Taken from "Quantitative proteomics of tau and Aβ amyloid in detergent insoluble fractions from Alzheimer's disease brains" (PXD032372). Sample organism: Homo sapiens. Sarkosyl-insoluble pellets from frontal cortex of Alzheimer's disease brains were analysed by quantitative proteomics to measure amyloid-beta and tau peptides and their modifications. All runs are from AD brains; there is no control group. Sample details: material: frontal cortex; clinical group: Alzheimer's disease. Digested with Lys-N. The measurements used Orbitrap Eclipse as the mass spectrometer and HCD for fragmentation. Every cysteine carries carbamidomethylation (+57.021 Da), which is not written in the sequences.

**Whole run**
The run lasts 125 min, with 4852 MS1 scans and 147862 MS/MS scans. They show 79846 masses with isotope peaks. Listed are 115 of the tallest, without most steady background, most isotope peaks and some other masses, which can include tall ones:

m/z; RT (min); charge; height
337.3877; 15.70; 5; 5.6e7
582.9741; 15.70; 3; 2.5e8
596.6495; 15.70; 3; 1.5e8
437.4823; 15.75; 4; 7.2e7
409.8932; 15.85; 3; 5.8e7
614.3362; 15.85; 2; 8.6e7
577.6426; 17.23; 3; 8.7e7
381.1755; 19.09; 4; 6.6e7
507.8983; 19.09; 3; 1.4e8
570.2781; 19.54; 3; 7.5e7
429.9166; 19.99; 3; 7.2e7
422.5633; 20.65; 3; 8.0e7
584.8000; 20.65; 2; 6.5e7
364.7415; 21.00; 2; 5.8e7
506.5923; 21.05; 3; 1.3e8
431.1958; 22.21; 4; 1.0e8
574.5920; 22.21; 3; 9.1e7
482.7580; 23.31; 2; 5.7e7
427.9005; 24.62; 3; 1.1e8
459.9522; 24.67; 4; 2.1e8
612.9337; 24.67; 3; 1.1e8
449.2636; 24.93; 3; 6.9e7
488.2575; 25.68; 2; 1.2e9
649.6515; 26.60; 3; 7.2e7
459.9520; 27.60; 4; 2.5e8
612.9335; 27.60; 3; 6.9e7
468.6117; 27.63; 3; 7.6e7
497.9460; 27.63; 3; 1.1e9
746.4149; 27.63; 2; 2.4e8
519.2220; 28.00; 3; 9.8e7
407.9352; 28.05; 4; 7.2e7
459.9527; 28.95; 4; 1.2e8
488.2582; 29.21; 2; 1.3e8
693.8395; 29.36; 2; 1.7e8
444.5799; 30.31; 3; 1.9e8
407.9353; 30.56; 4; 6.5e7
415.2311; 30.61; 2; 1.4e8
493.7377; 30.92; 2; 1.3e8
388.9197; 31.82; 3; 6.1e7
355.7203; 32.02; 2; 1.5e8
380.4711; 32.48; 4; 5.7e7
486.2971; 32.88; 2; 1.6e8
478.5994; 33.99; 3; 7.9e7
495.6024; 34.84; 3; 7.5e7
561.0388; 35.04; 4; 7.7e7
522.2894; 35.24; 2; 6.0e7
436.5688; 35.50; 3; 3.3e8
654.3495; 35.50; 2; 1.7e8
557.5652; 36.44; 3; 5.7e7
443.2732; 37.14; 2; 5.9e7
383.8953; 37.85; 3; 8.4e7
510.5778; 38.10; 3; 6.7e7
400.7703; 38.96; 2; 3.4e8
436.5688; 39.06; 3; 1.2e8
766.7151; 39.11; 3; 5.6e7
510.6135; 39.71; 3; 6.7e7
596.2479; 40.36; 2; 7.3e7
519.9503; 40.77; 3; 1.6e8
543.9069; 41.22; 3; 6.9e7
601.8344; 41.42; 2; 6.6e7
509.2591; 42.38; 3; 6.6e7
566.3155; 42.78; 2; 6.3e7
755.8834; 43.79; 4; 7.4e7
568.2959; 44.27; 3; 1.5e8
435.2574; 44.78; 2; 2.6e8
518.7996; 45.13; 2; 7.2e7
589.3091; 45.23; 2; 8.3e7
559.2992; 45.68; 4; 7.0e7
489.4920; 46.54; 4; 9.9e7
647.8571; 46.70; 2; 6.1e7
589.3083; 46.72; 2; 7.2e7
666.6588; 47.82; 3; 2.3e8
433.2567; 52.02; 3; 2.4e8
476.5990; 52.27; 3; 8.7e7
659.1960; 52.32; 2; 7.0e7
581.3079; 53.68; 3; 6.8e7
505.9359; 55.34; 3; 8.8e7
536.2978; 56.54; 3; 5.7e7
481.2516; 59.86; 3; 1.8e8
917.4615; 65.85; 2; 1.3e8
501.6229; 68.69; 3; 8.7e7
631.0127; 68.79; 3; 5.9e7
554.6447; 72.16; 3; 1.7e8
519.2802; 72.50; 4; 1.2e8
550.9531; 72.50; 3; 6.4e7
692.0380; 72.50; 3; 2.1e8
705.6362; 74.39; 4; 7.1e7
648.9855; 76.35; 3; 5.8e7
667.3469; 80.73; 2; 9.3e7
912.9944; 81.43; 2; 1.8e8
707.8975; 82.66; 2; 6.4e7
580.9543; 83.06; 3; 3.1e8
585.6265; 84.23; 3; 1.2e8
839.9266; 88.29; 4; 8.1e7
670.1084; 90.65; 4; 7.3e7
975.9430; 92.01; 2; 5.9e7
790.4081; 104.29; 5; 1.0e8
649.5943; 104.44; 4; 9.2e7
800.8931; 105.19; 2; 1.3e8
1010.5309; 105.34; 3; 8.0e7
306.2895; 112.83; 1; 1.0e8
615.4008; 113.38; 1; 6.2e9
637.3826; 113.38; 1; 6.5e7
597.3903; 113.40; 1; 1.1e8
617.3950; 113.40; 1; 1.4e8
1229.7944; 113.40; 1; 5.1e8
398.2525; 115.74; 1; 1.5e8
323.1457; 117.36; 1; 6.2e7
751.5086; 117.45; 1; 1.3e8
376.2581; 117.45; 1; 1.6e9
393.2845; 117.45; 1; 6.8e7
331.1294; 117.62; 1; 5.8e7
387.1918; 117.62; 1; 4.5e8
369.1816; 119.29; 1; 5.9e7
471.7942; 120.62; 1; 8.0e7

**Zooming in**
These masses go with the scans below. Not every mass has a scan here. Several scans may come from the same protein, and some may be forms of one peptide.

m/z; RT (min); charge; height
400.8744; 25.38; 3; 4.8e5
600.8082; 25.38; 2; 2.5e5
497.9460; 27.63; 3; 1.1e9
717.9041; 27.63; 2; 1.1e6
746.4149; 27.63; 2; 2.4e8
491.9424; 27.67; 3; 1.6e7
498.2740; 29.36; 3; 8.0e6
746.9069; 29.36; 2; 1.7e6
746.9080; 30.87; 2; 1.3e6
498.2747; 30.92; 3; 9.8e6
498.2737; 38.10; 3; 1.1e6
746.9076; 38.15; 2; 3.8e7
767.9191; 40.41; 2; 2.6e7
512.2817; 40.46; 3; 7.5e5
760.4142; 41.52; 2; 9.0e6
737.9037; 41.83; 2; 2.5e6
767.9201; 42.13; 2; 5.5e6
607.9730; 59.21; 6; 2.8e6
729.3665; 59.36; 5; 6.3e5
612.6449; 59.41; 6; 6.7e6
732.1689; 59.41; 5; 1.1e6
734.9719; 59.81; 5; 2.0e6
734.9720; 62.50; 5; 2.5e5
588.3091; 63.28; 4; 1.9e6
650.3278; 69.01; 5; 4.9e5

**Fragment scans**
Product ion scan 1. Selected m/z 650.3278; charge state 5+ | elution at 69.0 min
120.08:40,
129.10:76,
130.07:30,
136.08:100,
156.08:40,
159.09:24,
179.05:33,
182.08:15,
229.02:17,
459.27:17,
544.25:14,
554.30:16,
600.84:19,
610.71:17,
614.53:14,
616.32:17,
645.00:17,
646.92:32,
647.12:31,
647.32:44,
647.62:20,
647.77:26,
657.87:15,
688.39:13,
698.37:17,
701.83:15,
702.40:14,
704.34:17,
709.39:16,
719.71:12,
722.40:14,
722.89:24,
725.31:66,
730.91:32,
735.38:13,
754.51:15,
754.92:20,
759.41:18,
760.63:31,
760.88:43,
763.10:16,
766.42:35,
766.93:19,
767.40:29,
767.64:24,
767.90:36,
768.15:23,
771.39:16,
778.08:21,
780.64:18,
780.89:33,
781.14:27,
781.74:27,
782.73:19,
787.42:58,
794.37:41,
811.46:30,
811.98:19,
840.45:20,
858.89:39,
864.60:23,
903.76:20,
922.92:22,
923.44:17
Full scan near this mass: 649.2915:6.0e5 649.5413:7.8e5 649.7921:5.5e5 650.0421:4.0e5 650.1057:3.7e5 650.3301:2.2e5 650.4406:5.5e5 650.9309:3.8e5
Annotated peaks:
182.08	y1 +Y
725.31	y7
701.83	y13^2
794.37	y15^2 +GQ
858.89	y16^2 +E
922.92	y18^2 +GA
702.40	b12^2
730.91	b13^2 +G
766.42	b14^2 +A
554.30	b15^3 +E
787.42	b22^3
600.84	b11-17^2
722.40	b13-17^2
646.92	precursor-17^5
120.08	imm. F
136.08	imm. Y
159.09	imm. W
647.12	precursor-17^5 iso1
647.32	precursor-17^5 iso2
Plausible peptides:
1) KGRGLSLSR(me2)FSWGAEGQRPGFGYGGRASDY (prob. 15%)
2) KGR(me2)GLSLSRFSWGAEGQRPGFGYGGRASDY (prob. 15%)
The doubt is over which residue is modified.
From: Myelin basic protein (MBP, P02686), if the peptide is right

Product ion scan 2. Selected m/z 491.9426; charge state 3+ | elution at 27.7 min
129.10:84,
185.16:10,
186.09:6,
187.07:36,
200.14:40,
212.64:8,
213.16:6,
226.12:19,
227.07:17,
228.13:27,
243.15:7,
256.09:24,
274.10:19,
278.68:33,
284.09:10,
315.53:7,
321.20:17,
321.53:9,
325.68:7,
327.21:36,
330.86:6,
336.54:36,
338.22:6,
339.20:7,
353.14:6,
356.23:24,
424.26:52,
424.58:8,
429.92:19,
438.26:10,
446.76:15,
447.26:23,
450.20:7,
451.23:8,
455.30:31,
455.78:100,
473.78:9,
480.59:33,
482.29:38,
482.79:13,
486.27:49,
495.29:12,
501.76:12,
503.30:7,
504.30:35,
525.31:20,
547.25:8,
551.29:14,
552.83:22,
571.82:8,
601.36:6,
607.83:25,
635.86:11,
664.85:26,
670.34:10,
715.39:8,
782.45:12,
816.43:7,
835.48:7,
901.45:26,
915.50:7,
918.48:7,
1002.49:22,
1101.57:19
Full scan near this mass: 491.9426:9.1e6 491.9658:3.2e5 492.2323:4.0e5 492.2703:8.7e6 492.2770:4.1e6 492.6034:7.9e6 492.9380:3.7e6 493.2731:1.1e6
Annotated peaks:
918.48	y9
243.15	b2 +KN
356.23	b3 +I
455.30	b4 +V
278.68	b5^2 +T
327.21	b6^2 +P
455.78	b8^2 +RT
504.30	b9^2 +P
552.83	b10^2 +P
601.36	b11^2 +P
635.86	b12^2 +S(-h2o)
186.09	y2-18
187.07	y2-17
256.09	y3-17
353.14	y4-17
450.20	y5-17
547.25	y6-17
901.45	y9-17
451.23	y9-17^2
1002.49	y10-17
501.76	y10-17^2
1101.57	y11-17
551.29	y11-17^2
607.83	y12-17^2
664.85	y13-17^2
226.12	b2-17
338.22	b3-18
339.20	b3-17
447.26	b8-17^2
486.27	precursor-17^3
185.16	IV-28 internal
213.16	IV internal
Plausible peptides:
1) KNIVTPRTPPPS(-h2o)QG (prob. 90%)
From: Myelin basic protein (MBP, P02686)

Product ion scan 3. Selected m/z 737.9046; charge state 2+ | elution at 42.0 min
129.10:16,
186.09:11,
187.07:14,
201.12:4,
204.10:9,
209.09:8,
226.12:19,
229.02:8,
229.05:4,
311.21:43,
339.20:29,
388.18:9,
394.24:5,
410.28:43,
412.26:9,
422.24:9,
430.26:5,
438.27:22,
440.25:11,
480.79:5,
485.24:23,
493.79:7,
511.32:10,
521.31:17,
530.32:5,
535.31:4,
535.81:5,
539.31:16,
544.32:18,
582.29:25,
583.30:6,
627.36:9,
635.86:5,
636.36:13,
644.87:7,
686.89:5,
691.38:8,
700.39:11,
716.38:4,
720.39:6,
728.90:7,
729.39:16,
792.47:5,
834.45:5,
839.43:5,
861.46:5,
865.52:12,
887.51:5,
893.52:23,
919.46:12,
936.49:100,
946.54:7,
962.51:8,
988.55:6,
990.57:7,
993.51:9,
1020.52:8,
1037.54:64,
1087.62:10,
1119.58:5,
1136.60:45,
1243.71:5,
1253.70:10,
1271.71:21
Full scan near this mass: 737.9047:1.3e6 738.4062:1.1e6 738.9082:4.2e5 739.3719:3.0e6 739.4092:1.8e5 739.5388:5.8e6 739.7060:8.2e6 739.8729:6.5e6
Annotated peaks:
204.10	y2 +QG
388.18	y4 +PS
485.24	y5 +P
582.29	y6 +P
839.43	y8 +RT
936.49	y9 +P
1037.54	y10 +T
1136.60	y11 +V
226.12	b2 +KN(-nh3)
339.20	b3 +I
438.27	b4 +V
539.31	b5 +T
792.47	b7 +PR
893.52	b8 +T
990.57	b9 +P
1087.62	b10 +P
544.32	b10^2
1271.71	b12 +PS
636.36	b12^2
700.39	b13^2 +Q
186.09	y2-18
187.07	y2-17
919.46	y9-17
1020.52	y10-17
1119.58	y11-17
209.09	b2-17
521.31	b5-18
535.31	b10-18^2
1253.70	b12-18
627.36	b12-18^2
691.38	b13-18^2
311.21	a3
410.28	a4
511.32	a5
865.52	a8
1243.71	a12
728.90	precursor-18^2
729.39	precursor-17^2
201.12	VT internal
535.81	b10-18^2 iso1
Plausible peptides:
1) KN(-nh3)IVTPRTPPPSQG (prob. 70%)
From: Myelin basic protein (MBP, P02686), if the peptide is right

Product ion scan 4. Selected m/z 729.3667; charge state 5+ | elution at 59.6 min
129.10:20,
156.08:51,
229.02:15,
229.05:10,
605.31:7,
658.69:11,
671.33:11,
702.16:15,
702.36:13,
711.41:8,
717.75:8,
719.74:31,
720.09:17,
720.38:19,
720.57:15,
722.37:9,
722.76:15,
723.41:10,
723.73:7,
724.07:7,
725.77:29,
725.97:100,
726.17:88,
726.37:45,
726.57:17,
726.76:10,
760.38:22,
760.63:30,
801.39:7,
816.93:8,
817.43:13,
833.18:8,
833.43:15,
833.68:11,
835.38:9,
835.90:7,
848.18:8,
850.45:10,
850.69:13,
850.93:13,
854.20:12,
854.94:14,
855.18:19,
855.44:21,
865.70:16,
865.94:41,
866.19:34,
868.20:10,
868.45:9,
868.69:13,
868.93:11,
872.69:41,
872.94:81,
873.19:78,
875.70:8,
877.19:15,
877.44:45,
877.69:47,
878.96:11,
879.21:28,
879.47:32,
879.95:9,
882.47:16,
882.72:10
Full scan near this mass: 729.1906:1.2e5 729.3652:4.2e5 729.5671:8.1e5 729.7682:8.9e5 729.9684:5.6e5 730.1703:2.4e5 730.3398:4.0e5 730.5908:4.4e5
Annotated peaks:
156.08	y1 +H
605.31	y5
835.38	y16^2
816.93	b15^2
658.69	b18^3 +GQR
725.77	precursor-18^5
725.97	precursor-17^5
726.17	precursor-17^5 iso1
726.37	precursor-17^5 iso2
726.57	precursor-17^5 iso3
817.43	b15^2 iso1
Plausible peptides:
1) KGRGLSLSRFSWGAEGQRPGFGYGGRASDYKSAH (prob. 60%)
From: Myelin basic protein (MBP, P02686), if the peptide is right

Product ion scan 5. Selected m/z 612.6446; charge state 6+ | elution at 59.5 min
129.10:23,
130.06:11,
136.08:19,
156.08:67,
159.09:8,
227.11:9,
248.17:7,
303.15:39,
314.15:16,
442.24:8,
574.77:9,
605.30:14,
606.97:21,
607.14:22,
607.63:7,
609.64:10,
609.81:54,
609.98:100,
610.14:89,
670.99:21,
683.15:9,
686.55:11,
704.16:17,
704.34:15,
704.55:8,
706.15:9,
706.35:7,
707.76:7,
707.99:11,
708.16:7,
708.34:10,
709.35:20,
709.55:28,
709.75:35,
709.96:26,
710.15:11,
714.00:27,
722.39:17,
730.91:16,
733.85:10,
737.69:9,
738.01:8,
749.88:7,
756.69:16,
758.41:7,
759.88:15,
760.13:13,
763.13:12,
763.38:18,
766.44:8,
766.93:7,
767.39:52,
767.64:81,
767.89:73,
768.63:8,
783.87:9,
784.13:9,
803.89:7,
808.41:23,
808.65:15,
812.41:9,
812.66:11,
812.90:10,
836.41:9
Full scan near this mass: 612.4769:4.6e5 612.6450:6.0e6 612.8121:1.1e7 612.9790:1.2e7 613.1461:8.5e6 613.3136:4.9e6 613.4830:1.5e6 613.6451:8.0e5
Annotated peaks:
156.08	y1 +H
227.11	y2 +A
314.15	y3 +S
442.24	y4 +K
605.30	y5 +Y
303.15	y5^2
574.77	y11^2
670.99	y19^3
714.00	y20^3 +E
737.69	y21^3 +A
756.69	y22^3 +G
730.91	b13^2
722.39	b13-17^2
609.64	precursor-18^6
609.81	precursor-17^6
136.08	imm. Y
159.09	imm. W
609.98	precursor-17^6 iso1
610.14	precursor-17^6 iso2
Plausible peptides:
1) KGR(me2)GLSLSRFSWGAEGQRPGFGYGGRASDYKSAH (prob. 15%)
2) KGRGLSLSR(me2)FSWGAEGQRPGFGYGGRASDYKSAH (prob. 15%)
The doubt is over which residue is modified.
From: Myelin basic protein (MBP, P02686), if the peptide is right

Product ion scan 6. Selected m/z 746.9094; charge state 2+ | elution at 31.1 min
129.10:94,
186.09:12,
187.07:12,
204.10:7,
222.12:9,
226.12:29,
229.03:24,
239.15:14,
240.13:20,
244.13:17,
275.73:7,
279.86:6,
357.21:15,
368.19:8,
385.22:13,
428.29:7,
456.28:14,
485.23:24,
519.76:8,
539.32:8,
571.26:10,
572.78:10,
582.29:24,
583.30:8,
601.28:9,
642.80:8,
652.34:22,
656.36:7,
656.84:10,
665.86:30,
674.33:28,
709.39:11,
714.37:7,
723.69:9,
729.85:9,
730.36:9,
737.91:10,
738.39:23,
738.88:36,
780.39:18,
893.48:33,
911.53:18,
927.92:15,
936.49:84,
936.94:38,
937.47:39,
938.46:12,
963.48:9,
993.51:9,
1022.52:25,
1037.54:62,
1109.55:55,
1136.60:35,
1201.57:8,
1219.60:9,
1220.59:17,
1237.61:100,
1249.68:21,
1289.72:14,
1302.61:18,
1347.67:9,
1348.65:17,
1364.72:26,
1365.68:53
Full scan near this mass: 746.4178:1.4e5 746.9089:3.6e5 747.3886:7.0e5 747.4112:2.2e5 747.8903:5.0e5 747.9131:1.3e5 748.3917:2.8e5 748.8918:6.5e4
Annotated peaks:
204.10	y2 +QG
485.23	y5 +PPS
582.29	y6 +P
936.49	y9 +PRT
1037.54	y10 +T
1136.60	y11 +V
1249.68	y12 +I
1364.72	y13 +N(deam)
244.13	b2 +KN(deam)
357.21	b3 +I
456.28	b4 +V
911.53	b8
1289.72	b12
709.39	b13^2 +Q
186.09	y2-18
187.07	y2-17
1347.67	y13-17
226.12	b2-18
539.32	b5-18
428.29	a4
737.91	precursor-18^2
738.39	precursor-17^2
Plausible peptides:
1) KN(deam)IVTPRTPPPSQG (prob. 99%)
From: Myelin basic protein (MBP, P02686)

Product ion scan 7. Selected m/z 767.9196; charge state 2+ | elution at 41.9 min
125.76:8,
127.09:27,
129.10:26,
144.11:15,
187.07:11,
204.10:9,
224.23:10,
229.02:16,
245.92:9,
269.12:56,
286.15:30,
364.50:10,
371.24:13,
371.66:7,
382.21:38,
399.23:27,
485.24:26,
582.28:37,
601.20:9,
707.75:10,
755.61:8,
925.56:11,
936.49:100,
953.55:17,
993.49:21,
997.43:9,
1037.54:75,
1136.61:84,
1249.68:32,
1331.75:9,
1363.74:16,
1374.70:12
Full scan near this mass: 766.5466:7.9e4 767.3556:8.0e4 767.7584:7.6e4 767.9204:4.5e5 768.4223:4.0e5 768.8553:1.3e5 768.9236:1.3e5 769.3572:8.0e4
Relative to scan 6, this peptide measures about 42.02 Da heavier. The peaks in common include scan 6's y2, y5, y6, y9, y10, y11 and y12. Shifted by that mass: that scan's b2 to 286.15, b3 to 399.23, b8 to 953.55, b12 to 1331.75.
Annotated peaks:
204.10	y2 +QG
485.24	y5 +PPS
582.28	y6 +P
936.49	y9 +PRT
1037.54	y10 +T
1136.61	y11 +V
1249.68	y12 +I
1363.74	y13 +N
286.15	b2 +(carb)-KN
399.23	b3 +I
953.55	b8
1331.75	b12
187.07	y2-17
269.12	b2-17
382.21	b3-17
144.11	a1
371.24	a3
925.56	a8
Plausible peptides:
1) (carb)-KNIVTPRTPPPSQG (prob. 80%)
2) K(carb)NIVTPRTPPPSQG (prob. 5%)
The doubt is over which residue is modified.
From: Myelin basic protein (MBP, P02686)

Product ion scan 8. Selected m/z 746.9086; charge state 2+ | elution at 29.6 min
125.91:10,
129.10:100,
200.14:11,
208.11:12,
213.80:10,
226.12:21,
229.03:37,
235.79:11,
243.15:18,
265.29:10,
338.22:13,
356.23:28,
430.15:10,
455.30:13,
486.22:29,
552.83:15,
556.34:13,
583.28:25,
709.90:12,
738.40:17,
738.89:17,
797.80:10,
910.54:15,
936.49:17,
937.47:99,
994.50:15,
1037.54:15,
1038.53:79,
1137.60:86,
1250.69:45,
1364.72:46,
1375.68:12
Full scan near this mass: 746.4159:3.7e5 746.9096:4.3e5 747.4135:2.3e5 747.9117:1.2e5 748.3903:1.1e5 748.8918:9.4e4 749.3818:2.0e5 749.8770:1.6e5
Compared with scan 2, this peptide measures about 19.00 Da heavier. Shared peaks include that scan's b2, b3, b4 and b10^2. Moved by the same mass: that scan's y9 to 937.47.
Annotated peaks:
486.22	y5
583.28	y6 +P
937.47	y9 +PRT
1038.53	y10 +T
1137.60	y11 +V
1250.69	y12 +I
1364.72	y13 +N
243.15	b2 +KN
356.23	b3 +I
455.30	b4 +V
556.34	b5 +T
910.54	b8 +PRT
552.83	b10^2 +PP
226.12	b2-17
338.22	b3-18
738.40	precursor-17^2
Plausible peptides:
1) KNIVTPRTPPPSQ(deam)G (prob. 95%)
From: Myelin basic protein (MBP, P02686)

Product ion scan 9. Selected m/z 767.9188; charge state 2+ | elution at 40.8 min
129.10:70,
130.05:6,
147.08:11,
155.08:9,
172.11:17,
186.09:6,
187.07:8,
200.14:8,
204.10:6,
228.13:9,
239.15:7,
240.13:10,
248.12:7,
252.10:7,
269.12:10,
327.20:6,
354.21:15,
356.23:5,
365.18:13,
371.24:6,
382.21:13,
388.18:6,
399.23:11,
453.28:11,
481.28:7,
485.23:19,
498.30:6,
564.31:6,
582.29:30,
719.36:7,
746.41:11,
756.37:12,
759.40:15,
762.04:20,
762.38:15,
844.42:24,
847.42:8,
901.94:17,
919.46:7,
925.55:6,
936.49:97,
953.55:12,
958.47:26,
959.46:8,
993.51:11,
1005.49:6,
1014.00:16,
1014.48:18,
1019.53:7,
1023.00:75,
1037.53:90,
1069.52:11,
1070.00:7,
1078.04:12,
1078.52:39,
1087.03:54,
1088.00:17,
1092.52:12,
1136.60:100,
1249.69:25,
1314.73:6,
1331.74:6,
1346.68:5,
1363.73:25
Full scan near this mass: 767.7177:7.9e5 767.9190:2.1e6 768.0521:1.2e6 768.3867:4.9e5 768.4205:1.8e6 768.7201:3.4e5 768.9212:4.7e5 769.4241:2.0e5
Relative to scan 6, this peptide measures about 42.02 Da heavier. Recurring here: that scan's y2, y5, y6, y9, y10, y11 and y12. Moved by the same mass: that scan's b3 to 399.23, b4 to 498.30, b8 to 953.55, b12 to 1331.74.
Annotated peaks:
204.10	y2 +QG
388.18	y4 +PS
485.23	y5 +P
582.29	y6 +P
936.49	y9 +PRT
1037.53	y10 +T
1136.60	y11 +V
1249.69	y12 +I
1363.73	y13 +N
172.11	b1 +(carb)-K
399.23	b3 +NI
498.30	b4 +V
953.55	b8
1331.74	b12
186.09	y2-18
187.07	y2-17
919.46	y9-17
1019.53	y10-18
269.12	b2-17
382.21	b3-17
481.28	b4-17
371.24	a3
925.55	a8
759.40	precursor-17^2
200.14	NI-28 internal
228.13	NI internal
327.20	NIV internal
Plausible peptides:
1) (carb)-KNIVTPRTPPPSQG (prob. 90%)
From: Myelin basic protein (MBP, P02686)

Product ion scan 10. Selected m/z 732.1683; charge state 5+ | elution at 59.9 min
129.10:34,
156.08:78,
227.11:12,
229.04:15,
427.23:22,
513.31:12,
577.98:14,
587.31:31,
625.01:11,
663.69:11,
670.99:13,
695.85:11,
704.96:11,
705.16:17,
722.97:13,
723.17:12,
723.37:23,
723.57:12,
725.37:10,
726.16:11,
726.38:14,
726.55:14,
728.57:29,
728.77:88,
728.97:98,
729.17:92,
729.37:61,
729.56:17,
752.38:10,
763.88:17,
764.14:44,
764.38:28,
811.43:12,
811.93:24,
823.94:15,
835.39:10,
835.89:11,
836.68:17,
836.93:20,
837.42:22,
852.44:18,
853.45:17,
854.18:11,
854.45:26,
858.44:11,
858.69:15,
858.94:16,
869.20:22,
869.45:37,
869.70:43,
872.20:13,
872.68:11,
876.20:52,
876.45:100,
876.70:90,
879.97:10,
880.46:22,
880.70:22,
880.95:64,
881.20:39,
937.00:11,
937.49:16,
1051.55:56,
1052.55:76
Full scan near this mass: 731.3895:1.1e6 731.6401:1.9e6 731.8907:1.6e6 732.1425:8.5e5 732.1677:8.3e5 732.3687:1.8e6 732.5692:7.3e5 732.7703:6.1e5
Annotated peaks:
156.08	y1 +H
227.11	y2 +A
835.39	y16^2
670.99	y19^3 +GQR
823.94	b15^2
728.57	precursor-18^5
728.77	precursor-17^5
728.97	precursor-17^5 iso1
729.17	precursor-17^5 iso2
729.37	precursor-17^5 iso3
835.89	y16^2 iso1
Plausible peptides:
1) KGR(me)GLSLSRFSWGAEGQRPGFGYGGRASDYKSAH (prob. 15%)
2) KGRGLSLSR(me)FSWGAEGQRPGFGYGGRASDYKSAH (prob. 15%)
The doubt is over which residue is modified.
From: Myelin basic protein (MBP, P02686), if the peptide is right

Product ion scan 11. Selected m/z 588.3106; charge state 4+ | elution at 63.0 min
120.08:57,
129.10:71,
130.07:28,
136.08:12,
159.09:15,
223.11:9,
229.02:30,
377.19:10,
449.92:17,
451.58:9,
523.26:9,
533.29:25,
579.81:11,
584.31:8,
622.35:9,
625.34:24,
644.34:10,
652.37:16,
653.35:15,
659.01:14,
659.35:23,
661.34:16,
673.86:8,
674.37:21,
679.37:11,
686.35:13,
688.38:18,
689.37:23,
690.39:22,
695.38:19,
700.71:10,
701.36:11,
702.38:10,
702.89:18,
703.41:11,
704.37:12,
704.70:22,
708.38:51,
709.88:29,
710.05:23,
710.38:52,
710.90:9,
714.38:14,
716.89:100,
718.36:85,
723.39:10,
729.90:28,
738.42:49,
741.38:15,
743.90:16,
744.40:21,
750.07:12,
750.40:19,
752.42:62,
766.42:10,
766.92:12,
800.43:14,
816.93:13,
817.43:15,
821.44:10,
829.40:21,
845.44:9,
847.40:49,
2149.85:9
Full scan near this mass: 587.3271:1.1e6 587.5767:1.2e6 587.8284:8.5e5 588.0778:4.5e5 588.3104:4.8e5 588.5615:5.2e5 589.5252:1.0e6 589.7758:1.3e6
Annotated peaks:
223.11	y2 +FG
377.19	y4 +PG
533.29	y5 +R
661.34	y6 +Q
718.36	y7 +G
847.40	y8 +E
741.38	y21^3
688.38	b12^2
716.89	b13^2 +G
752.42	b14^2 +A
816.93	b15^2 +E
845.44	b16^2 +G
710.05	b20^3
829.40	y8-18
679.37	b12-18^2
708.38	b13-17^2
743.90	b14-17^2
120.08	imm. F
159.09	imm. W
710.38	b20^3 iso1
744.40	b14-17^2 iso1
817.43	b15^2 iso1
Plausible peptides:
1) KGRGLSLSRFSWGAEGQRPGFG (prob. 90%)
From: Myelin basic protein (MBP, P02686)

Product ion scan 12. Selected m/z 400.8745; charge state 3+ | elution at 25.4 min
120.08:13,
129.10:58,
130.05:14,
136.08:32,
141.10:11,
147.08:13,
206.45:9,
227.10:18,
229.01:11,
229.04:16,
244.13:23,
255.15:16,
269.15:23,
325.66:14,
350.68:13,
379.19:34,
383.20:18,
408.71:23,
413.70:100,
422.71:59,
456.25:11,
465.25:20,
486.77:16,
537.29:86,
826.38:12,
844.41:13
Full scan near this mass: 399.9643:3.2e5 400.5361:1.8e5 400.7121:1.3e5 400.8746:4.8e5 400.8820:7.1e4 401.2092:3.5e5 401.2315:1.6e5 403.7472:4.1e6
Annotated peaks:
147.08	y1 +Q
244.13	y2 +P
537.29	b5
269.15	b5^2
350.68	b6^2 +Y
379.19	b7^2 +G
844.41	b8 +S
422.71	b8^2
130.05	y1-17
227.10	y2-17
383.20	b4-17
413.70	b8-18^2
136.08	imm. Y
Plausible peptides:
1) ARTAHYGSLPQ (prob. 99%)
From: Myelin basic protein (MBP, P02686)

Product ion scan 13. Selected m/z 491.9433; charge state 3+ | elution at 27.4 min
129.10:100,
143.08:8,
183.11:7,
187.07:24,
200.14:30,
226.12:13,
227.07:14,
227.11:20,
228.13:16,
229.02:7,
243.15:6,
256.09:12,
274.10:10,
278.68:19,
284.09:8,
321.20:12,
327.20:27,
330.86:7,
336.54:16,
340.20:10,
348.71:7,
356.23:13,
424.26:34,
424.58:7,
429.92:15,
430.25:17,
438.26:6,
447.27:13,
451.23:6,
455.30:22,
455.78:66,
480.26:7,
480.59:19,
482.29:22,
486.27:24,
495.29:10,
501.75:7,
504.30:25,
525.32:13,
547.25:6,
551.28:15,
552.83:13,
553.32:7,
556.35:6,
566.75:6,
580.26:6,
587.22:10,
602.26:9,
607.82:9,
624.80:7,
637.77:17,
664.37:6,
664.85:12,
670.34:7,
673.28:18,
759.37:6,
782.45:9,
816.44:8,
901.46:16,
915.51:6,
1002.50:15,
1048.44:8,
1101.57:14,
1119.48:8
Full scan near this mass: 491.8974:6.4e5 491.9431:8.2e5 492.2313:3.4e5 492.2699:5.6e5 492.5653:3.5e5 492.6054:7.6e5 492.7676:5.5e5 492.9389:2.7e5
Same precursor as scan 2 and at about the same time. Shared peaks include that scan's b2, b3, b4, b5^2, b6^2, b8^2, b9^2 and b10^2.
Annotated peaks:
243.15	b2 +KN
356.23	b3 +I
455.30	b4 +V
556.35	b5 +T
278.68	b5^2
327.20	b6^2 +P
455.78	b8^2 +RT
504.30	b9^2 +P
552.83	b10^2 +P
187.07	y2-17
256.09	y3-17
547.25	y6-17
901.46	y9-17
451.23	y9-17^2
1002.50	y10-17
501.75	y10-17^2
1101.57	y11-17
551.28	y11-17^2
607.82	y12-17^2
664.85	y13-17^2
226.12	b2-17
438.26	b4-17
447.27	b8-17^2
495.29	b9-18^2
486.27	precursor-17^3
200.14	NI-28 internal
228.13	NI internal
Plausible peptides:
1) KNIVTPRTPPPS(-h2o)QG (prob. 85%)
From: Myelin basic protein (MBP, P02686)

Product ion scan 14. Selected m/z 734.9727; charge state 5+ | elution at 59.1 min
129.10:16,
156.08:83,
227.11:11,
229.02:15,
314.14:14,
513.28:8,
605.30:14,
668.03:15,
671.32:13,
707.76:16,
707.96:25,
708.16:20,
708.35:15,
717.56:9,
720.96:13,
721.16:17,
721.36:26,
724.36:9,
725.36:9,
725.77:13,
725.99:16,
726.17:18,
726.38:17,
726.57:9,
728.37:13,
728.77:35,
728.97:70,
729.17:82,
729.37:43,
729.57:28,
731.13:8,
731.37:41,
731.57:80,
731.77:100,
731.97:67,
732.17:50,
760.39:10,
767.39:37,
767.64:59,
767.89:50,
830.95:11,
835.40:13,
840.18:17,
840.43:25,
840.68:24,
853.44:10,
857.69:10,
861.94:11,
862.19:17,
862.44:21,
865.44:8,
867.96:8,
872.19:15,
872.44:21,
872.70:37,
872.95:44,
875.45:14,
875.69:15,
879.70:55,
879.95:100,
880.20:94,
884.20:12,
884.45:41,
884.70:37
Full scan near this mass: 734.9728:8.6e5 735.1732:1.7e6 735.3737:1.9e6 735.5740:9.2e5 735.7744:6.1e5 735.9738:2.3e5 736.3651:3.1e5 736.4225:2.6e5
Annotated peaks:
156.08	y1 +H
227.11	y2 +A
314.14	y3 +S
605.30	y5 +YK
830.95	b15^2
668.03	b18^3 +GQR
731.37	precursor-18^5
731.57	precursor-17^5
731.77	precursor-17^5 iso1
731.97	precursor-17^5 iso2
732.17	precursor-17^5 iso3
Plausible peptides:
1) KGR(me2)GLSLSRFSWGAEGQRPGFGYGGRASDYKSAH (prob. 15%)
2) KGRGLSLSR(me2)FSWGAEGQRPGFGYGGRASDYKSAH (prob. 15%)
3) KGRGLSLSRFSWGAEGQR(me2)PGFGYGGRASDYKSAH (prob. 5%)
The doubt is over which residue is modified.
From: Myelin basic protein (MBP, P02686), if the peptide is right

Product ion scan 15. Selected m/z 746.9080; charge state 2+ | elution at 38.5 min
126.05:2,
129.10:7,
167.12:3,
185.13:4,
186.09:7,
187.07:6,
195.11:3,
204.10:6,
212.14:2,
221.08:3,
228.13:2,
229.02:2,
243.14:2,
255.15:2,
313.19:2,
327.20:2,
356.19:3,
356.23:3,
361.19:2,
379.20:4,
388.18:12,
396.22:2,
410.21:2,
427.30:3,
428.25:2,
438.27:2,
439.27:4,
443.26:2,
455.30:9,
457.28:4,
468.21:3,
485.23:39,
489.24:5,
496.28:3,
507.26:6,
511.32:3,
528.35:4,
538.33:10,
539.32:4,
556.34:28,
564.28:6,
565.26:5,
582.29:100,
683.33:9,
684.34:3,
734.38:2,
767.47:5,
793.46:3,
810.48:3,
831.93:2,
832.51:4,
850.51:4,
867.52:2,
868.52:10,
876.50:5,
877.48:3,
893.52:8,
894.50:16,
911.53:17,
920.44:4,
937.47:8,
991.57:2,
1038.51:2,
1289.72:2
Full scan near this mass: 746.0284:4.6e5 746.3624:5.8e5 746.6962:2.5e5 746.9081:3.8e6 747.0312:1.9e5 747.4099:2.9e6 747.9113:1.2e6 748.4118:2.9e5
The same precursor as scan 8, but 9 min later. A modification may sit on another residue here, which would move the fragments between the two sites. The peaks in common include that scan's b2, b3, b4, b5, y9 and y10.
Annotated peaks:
204.10	y2 +QG
388.18	y4 +PS
485.23	y5 +P
582.29	y6 +P
683.33	y7 +T
937.47	y9 +PR(cit)
1038.51	y10 +T
243.14	b2 +KN
356.23	b3 +I
455.30	b4 +V
556.34	b5 +T
810.48	b7 +PR(cit)
911.53	b8 +T
1289.72	b12
186.09	y2-18
187.07	y2-17
468.21	y5-17
564.28	y6-18
565.26	y6-17
920.44	y9-17
438.27	b4-17
538.33	b5-18
539.32	b5-17
793.46	b7-17
893.52	b8-18
894.50	b8-17
496.28	b9-17^2
427.30	a4
528.35	a5
167.12	PP-28 internal
195.11	PP internal
228.13	NI internal
255.15	PR(cit) internal
327.20	NIV internal
356.19	TPR(cit) internal
379.20	PPPS internal
410.21	PPSQ internal
428.25	NIVT internal
507.26	PPPSQ internal
Plausible peptides:
1) KNIVTPR(cit)TPPPSQG (prob. 90%)
From: Myelin basic protein (MBP, P02686)

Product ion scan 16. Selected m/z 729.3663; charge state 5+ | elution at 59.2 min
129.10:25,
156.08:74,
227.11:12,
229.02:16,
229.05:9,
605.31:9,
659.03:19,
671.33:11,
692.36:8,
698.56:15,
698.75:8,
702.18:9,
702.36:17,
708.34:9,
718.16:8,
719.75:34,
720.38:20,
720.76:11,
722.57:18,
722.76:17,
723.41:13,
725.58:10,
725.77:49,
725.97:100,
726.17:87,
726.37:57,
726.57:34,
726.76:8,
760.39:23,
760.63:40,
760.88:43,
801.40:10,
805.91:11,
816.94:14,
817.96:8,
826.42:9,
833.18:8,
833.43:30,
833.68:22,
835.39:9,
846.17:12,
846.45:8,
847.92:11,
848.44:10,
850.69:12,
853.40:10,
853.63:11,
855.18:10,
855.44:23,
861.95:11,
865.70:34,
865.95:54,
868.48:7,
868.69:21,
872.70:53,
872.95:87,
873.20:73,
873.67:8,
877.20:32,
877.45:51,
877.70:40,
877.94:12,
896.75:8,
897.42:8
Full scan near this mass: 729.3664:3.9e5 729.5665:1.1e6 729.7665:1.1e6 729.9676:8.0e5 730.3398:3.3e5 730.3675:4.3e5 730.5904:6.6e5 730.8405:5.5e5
Annotated peaks:
156.08	y1 +H
227.11	y2 +A
605.31	y5 +YKS
835.39	y16^2
896.75	y25^3
816.94	b15^2
725.77	precursor-18^5
725.97	precursor-17^5
726.17	precursor-17^5 iso1
726.37	precursor-17^5 iso2
726.57	precursor-17^5 iso3
Plausible peptides:
1) KGRGLSLSRFSWGAEGQRPGFGYGGRASDYKSAH (prob. 60%)
From: Myelin basic protein (MBP, P02686), if the peptide is right

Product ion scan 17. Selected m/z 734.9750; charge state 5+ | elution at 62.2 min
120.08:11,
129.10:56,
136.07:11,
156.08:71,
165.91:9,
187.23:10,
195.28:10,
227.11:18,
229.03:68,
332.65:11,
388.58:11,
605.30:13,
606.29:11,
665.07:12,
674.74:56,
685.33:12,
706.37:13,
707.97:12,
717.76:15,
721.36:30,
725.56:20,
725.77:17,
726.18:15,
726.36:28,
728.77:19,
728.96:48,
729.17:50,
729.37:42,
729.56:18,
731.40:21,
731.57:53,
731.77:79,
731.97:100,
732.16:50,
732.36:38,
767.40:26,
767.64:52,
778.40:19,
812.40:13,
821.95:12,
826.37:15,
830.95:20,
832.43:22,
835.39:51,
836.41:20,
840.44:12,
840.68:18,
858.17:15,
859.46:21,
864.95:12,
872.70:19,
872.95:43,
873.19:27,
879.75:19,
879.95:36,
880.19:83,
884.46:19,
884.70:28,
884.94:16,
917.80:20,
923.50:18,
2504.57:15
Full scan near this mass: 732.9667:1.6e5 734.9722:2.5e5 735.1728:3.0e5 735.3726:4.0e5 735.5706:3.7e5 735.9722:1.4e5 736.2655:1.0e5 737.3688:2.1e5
Annotated peaks:
156.08	y1 +H
227.11	y2 +A
605.30	y5 +YKS
835.39	y16^2
830.95	b15^2
859.46	b16^2 +G
923.50	b17^2 +Q
821.95	b15-18^2
731.57	precursor-17^5
120.08	imm. F
136.07	imm. Y
731.77	precursor-17^5 iso1
731.97	precursor-17^5 iso2
732.16	precursor-17^5 iso3
Plausible peptides:
1) KGR(me2)GLSLSRFSWGAEGQRPGFGYGGRASDYKSAH (prob. 15%)
2) KGRGLSLSR(me2)FSWGAEGQRPGFGYGGRASDYKSAH (prob. 15%)
The doubt is over which residue is modified.
From: Myelin basic protein (MBP, P02686), if the peptide is right

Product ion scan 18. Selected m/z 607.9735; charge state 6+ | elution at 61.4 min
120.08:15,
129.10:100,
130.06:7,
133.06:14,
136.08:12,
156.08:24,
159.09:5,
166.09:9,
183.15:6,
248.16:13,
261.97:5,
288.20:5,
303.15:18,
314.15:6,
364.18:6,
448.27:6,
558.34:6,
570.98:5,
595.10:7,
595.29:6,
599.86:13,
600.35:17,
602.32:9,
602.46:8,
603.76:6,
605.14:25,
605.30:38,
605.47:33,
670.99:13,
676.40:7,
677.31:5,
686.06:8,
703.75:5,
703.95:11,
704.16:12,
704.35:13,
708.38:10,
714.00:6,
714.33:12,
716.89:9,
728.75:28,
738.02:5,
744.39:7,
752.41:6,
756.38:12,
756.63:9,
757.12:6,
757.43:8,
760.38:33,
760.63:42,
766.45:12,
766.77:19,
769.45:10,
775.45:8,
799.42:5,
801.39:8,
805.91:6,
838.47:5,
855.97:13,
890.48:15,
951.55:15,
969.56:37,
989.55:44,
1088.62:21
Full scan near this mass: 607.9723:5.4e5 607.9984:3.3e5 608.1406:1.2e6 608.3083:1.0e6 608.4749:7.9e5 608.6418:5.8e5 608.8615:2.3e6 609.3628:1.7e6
Annotated peaks:
156.08	y1 +H
314.15	y3 +SA
605.30	y5 +YK
303.15	y5^2
670.99	y19^3
714.00	y20^3 +E
716.89	b13^2
752.41	b14^2 +A
708.38	b13-17^2
605.14	precursor-17^6
120.08	imm. F
136.08	imm. Y
159.09	imm. W
Plausible peptides:
1) KGRGLSLSRFSWGAEGQRPGFGYGGRASDYKSAH (prob. 60%)
From: Myelin basic protein (MBP, P02686), if the peptide is right
Likely also present: KVVDVLDSIKT [z=2] - y2 248.16, y4 448.27, b7 769.45, y7 775.45, y8 890.48, b9 969.56, y9 989.55, y10 1088.62

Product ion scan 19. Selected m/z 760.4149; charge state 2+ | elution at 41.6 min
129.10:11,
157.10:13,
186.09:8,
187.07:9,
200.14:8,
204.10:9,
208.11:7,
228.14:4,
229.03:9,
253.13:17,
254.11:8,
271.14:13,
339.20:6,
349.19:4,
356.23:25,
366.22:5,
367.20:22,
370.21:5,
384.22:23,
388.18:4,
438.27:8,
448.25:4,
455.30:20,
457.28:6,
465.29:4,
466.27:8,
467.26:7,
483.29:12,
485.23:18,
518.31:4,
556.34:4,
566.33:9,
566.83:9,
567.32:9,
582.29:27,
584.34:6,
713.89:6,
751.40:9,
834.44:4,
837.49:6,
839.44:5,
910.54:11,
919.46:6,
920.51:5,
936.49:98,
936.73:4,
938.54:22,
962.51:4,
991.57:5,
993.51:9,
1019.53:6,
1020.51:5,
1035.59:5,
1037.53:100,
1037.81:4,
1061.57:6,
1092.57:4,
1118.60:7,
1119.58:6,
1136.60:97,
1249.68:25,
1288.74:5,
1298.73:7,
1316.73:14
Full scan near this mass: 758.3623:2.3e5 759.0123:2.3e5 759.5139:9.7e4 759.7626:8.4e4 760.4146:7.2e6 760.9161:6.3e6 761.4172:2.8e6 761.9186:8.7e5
Compared with scan 9, the neutral mass is about 15.01 Da lighter. Recurring here: scan 9's y2, y4, y6, y9, y10, y11 and y12. Shifted by that mass: that scan's b1 to 157.10, b3 to 384.22, b4 to 483.29, b8 to 938.54, b12 to 1316.73.
Annotated peaks:
204.10	y2 +QG
388.18	y4 +PS
582.29	y6 +PP
839.44	y8 +RT
936.49	y9 +P
1037.53	y10 +T
1136.60	y11 +V
1249.68	y12 +I
157.10	b1 +(fo)-K
271.14	b2 +N
384.22	b3 +I
483.29	b4 +V
584.34	b5 +T
837.49	b7 +PR
938.54	b8 +T
1035.59	b9 +P
518.31	b9^2
566.83	b10^2 +P
1316.73	b12 +PS
186.09	y2-18
187.07	y2-17
919.46	y9-17
1019.53	y10-18
1020.51	y10-17
1118.60	y11-18
1119.58	y11-17
253.13	b2-18
254.11	b2-17
366.22	b3-18
367.20	b3-17
465.29	b4-18
466.27	b4-17
566.33	b5-18
1298.73	b12-18
713.89	b13-18^2
129.10	a1
356.23	a3
455.30	a4
910.54	a8
1288.74	a12
200.14	NI-28 internal
228.14	NI internal
Plausible peptides:
1) (fo)-KNIVTPRTPPPSQG (prob. 90%)
From: Myelin basic protein (MBP, P02686)

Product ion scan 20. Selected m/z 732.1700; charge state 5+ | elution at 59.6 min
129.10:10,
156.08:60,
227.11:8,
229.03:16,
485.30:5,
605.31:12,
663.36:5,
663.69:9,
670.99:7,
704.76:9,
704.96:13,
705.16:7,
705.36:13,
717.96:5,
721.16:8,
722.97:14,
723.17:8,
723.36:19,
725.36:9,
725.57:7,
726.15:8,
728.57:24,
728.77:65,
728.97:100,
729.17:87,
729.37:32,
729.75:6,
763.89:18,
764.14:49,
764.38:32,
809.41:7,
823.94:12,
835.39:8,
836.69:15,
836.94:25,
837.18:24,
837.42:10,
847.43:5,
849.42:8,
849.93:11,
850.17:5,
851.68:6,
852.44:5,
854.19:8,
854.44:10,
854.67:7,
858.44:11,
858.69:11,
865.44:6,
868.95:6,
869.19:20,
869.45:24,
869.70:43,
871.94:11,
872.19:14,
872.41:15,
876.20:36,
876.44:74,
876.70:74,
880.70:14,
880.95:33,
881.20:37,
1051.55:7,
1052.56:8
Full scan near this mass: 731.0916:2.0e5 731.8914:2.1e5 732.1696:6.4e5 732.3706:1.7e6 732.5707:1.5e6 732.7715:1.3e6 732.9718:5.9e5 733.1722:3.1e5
Annotated peaks:
156.08	y1 +H
227.11	y2 +A
605.31	y5 +YKS
835.39	y16^2
670.99	y19^3 +GQR
485.30	b9^2
823.94	b15^2
852.44	b16^2 +G
663.36	b18^3 +QR
728.57	precursor-18^5
728.77	precursor-17^5
663.69	b18^3 iso1
728.97	precursor-17^5 iso1
729.17	precursor-17^5 iso2
729.37	precursor-17^5 iso3
Plausible peptides:
1) KGR(me)GLSLSRFSWGAEGQRPGFGYGGRASDYKSAH (prob. 15%)
2) KGRGLSLSR(me)FSWGAEGQRPGFGYGGRASDYKSAH (prob. 15%)
The doubt is over which residue is modified.
From: Myelin basic protein (MBP, P02686), if the peptide is right

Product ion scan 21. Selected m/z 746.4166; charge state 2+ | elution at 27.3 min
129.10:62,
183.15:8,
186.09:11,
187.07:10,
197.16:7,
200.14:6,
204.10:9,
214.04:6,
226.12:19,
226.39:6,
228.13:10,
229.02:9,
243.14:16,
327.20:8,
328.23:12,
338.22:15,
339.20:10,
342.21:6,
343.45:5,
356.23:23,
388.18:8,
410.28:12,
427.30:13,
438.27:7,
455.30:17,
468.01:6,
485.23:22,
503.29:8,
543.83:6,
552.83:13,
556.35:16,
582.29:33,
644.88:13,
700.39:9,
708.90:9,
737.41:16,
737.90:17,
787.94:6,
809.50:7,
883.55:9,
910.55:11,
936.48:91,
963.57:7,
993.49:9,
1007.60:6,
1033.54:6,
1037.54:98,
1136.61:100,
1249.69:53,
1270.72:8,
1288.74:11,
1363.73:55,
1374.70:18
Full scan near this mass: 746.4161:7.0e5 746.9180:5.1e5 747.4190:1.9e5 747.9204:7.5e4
Relative to scan 15, the neutral mass is about 0.98 Da lighter. Shared peaks include scan 15's b2, b3, b4, b5, y2, y4, y5 and y6. Shifted by that mass: that scan's b7 to 809.50, b8 to 910.55, b12 to 1288.74, y9 to 936.48, y10 to 1037.54.
Annotated peaks:
204.10	y2 +QG
388.18	y4 +PS
485.23	y5 +P
582.29	y6 +P
936.48	y9 +PRT
1037.54	y10 +T
1136.61	y11 +V
1249.69	y12 +I
1363.73	y13 +N
243.14	b2 +KN
356.23	b3 +I
455.30	b4 +V
556.35	b5 +T
809.50	b7 +PR
910.55	b8 +T
1007.60	b9 +P
552.83	b10^2 +P
1288.74	b12 +PS
644.88	b12^2
708.90	b13^2 +Q
186.09	y2-18
187.07	y2-17
226.12	b2-17
338.22	b3-18
339.20	b3-17
438.27	b4-17
1270.72	b12-18
700.39	b13-17^2
328.23	a3
427.30	a4
737.41	precursor-18^2
737.90	precursor-17^2
200.14	NI-28 internal
228.13	NI internal
327.20	NIV internal
Plausible peptides:
1) KNIVTPRTPPPSQG (prob. 99%)
From: Myelin basic protein (MBP, P02686)

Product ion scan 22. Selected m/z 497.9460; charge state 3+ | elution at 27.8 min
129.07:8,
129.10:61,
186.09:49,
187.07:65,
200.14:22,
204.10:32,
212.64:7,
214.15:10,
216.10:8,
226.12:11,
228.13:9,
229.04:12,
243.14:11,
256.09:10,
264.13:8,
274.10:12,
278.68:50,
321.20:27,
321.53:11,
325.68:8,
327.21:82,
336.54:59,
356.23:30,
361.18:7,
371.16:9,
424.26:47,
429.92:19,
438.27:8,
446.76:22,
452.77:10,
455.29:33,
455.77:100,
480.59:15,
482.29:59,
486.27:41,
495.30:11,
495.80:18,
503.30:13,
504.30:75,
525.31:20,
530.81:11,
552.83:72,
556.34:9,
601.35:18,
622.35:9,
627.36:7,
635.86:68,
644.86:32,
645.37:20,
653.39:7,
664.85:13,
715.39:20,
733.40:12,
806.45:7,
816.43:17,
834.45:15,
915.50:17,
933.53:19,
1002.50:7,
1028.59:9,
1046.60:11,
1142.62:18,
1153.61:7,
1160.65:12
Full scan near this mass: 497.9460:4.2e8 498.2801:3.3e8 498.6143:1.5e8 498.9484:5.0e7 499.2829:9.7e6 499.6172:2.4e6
Same neutral mass as scan 21, at another charge. The peaks in common include scan 21's b2, b3, b4, b5, b10^2, b12^2 and y2.
Annotated peaks:
204.10	y2 +QG
243.14	b2 +KN
356.23	b3 +I
455.29	b4 +V
556.34	b5 +T
278.68	b5^2
653.39	b6 +P
455.77	b8^2 +RT
504.30	b9^2 +P
552.83	b10^2 +P
601.35	b11^2 +P
644.86	b12^2 +S
186.09	y2-18
187.07	y2-17
274.10	y3-17
371.16	y4-17
226.12	b2-17
438.27	b4-17
495.30	b9-18^2
635.86	b12-18^2
200.14	NI-28 internal
216.10	SQ internal
228.13	NI internal
Plausible peptides:
1) KNIVTPRTPPPSQG (prob. 99%)
From: Myelin basic protein (MBP, P02686)

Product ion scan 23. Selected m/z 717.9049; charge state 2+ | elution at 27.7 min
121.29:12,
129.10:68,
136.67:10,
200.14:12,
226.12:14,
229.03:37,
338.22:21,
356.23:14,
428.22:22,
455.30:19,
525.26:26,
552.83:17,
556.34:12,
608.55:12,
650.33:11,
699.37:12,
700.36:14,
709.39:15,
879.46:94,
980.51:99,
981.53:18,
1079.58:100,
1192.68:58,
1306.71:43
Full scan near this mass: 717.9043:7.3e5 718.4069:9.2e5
Compared with scan 22, this peptide measures about 57.02 Da lighter. The two peak together, so the shorter may have broken off the longer in the ion source. The peaks in common include scan 22's b3, b4, b5 and b10^2.
Annotated peaks:
428.22	y4
525.26	y5 +P
879.46	y8 +PRT
980.51	y9 +T
1079.58	y10 +V
1192.68	y11 +I
1306.71	y12 +N
356.23	b3 +KNI
455.30	b4 +V
556.34	b5 +T
552.83	b10^2
226.12	b2-17
338.22	b3-18
709.39	precursor-17^2
Plausible peptides:
1) KNIVTPRTPPPSQ (prob. 99%)
From: Myelin basic protein (MBP, P02686)

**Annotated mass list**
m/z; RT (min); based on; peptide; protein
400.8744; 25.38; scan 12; ARTAHYGSLPQ; MBP
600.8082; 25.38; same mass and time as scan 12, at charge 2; ARTAHYGSLPQ; MBP
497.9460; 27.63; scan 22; KNIVTPRTPPPSQG; MBP
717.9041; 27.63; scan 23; KNIVTPRTPPPSQ; MBP
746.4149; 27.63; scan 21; KNIVTPRTPPPSQG; MBP
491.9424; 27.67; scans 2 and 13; KNIVTPRTPPPS(-h2o)QG; MBP
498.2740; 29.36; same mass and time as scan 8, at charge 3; KNIVTPRTPPPSQ(deam)G; MBP
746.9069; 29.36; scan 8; KNIVTPRTPPPSQ(deam)G; MBP
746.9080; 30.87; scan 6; KN(deam)IVTPRTPPPSQG; MBP
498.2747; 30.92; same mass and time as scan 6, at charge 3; KN(deam)IVTPRTPPPSQG; MBP
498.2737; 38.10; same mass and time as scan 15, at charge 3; KNIVTPR(cit)TPPPSQG; MBP
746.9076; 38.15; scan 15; KNIVTPR(cit)TPPPSQG; MBP
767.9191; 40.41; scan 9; (carb)-KNIVTPRTPPPSQG; MBP
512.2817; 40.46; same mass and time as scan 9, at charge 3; (carb)-KNIVTPRTPPPSQG; MBP
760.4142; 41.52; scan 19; (fo)-KNIVTPRTPPPSQG; MBP
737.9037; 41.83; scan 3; KN(-nh3)IVTPRTPPPSQG (uncertain); MBP, if the peptide is right
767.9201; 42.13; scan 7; (carb)-KNIVTPRTPPPSQG (site uncertain); MBP
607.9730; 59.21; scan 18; KGRGLSLSRFSWGAEGQRPGFGYGGRASDYKSAH (uncertain); MBP, if the peptide is right
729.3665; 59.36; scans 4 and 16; KGRGLSLSRFSWGAEGQRPGFGYGGRASDYKSAH (uncertain); MBP, if the peptide is right
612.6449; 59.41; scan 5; KGR(me2)GLSLSRFSWGAEGQRPGFGYGGRASDYKSAH (only a guess); MBP, if the peptide is right
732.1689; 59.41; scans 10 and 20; KGR(me)GLSLSRFSWGAEGQRPGFGYGGRASDYKSAH (only a guess); MBP, if the peptide is right
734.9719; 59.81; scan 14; KGR(me2)GLSLSRFSWGAEGQRPGFGYGGRASDYKSAH (only a guess); MBP, if the peptide is right
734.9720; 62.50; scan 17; KGR(me2)GLSLSRFSWGAEGQRPGFGYGGRASDYKSAH (only a guess); MBP, if the peptide is right
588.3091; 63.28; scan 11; KGRGLSLSRFSWGAEGQRPGFG; MBP
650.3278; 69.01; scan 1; KGRGLSLSR(me2)FSWGAEGQRPGFGYGGRASDY (only a guess); MBP, if the peptide is right

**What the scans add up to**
- Scans 2, 6, 7, 8, 9, 11, 12, 13, 15, 19, 21, 22 and 23: 4 peptides of Myelin basic protein (MBP, P02686). These scans cover residues 198-208 and 225-260 of its 304 residues. Scans 1, 3, 4, 5, 10, 14, 16, 17, 18 and 20 may belong here too.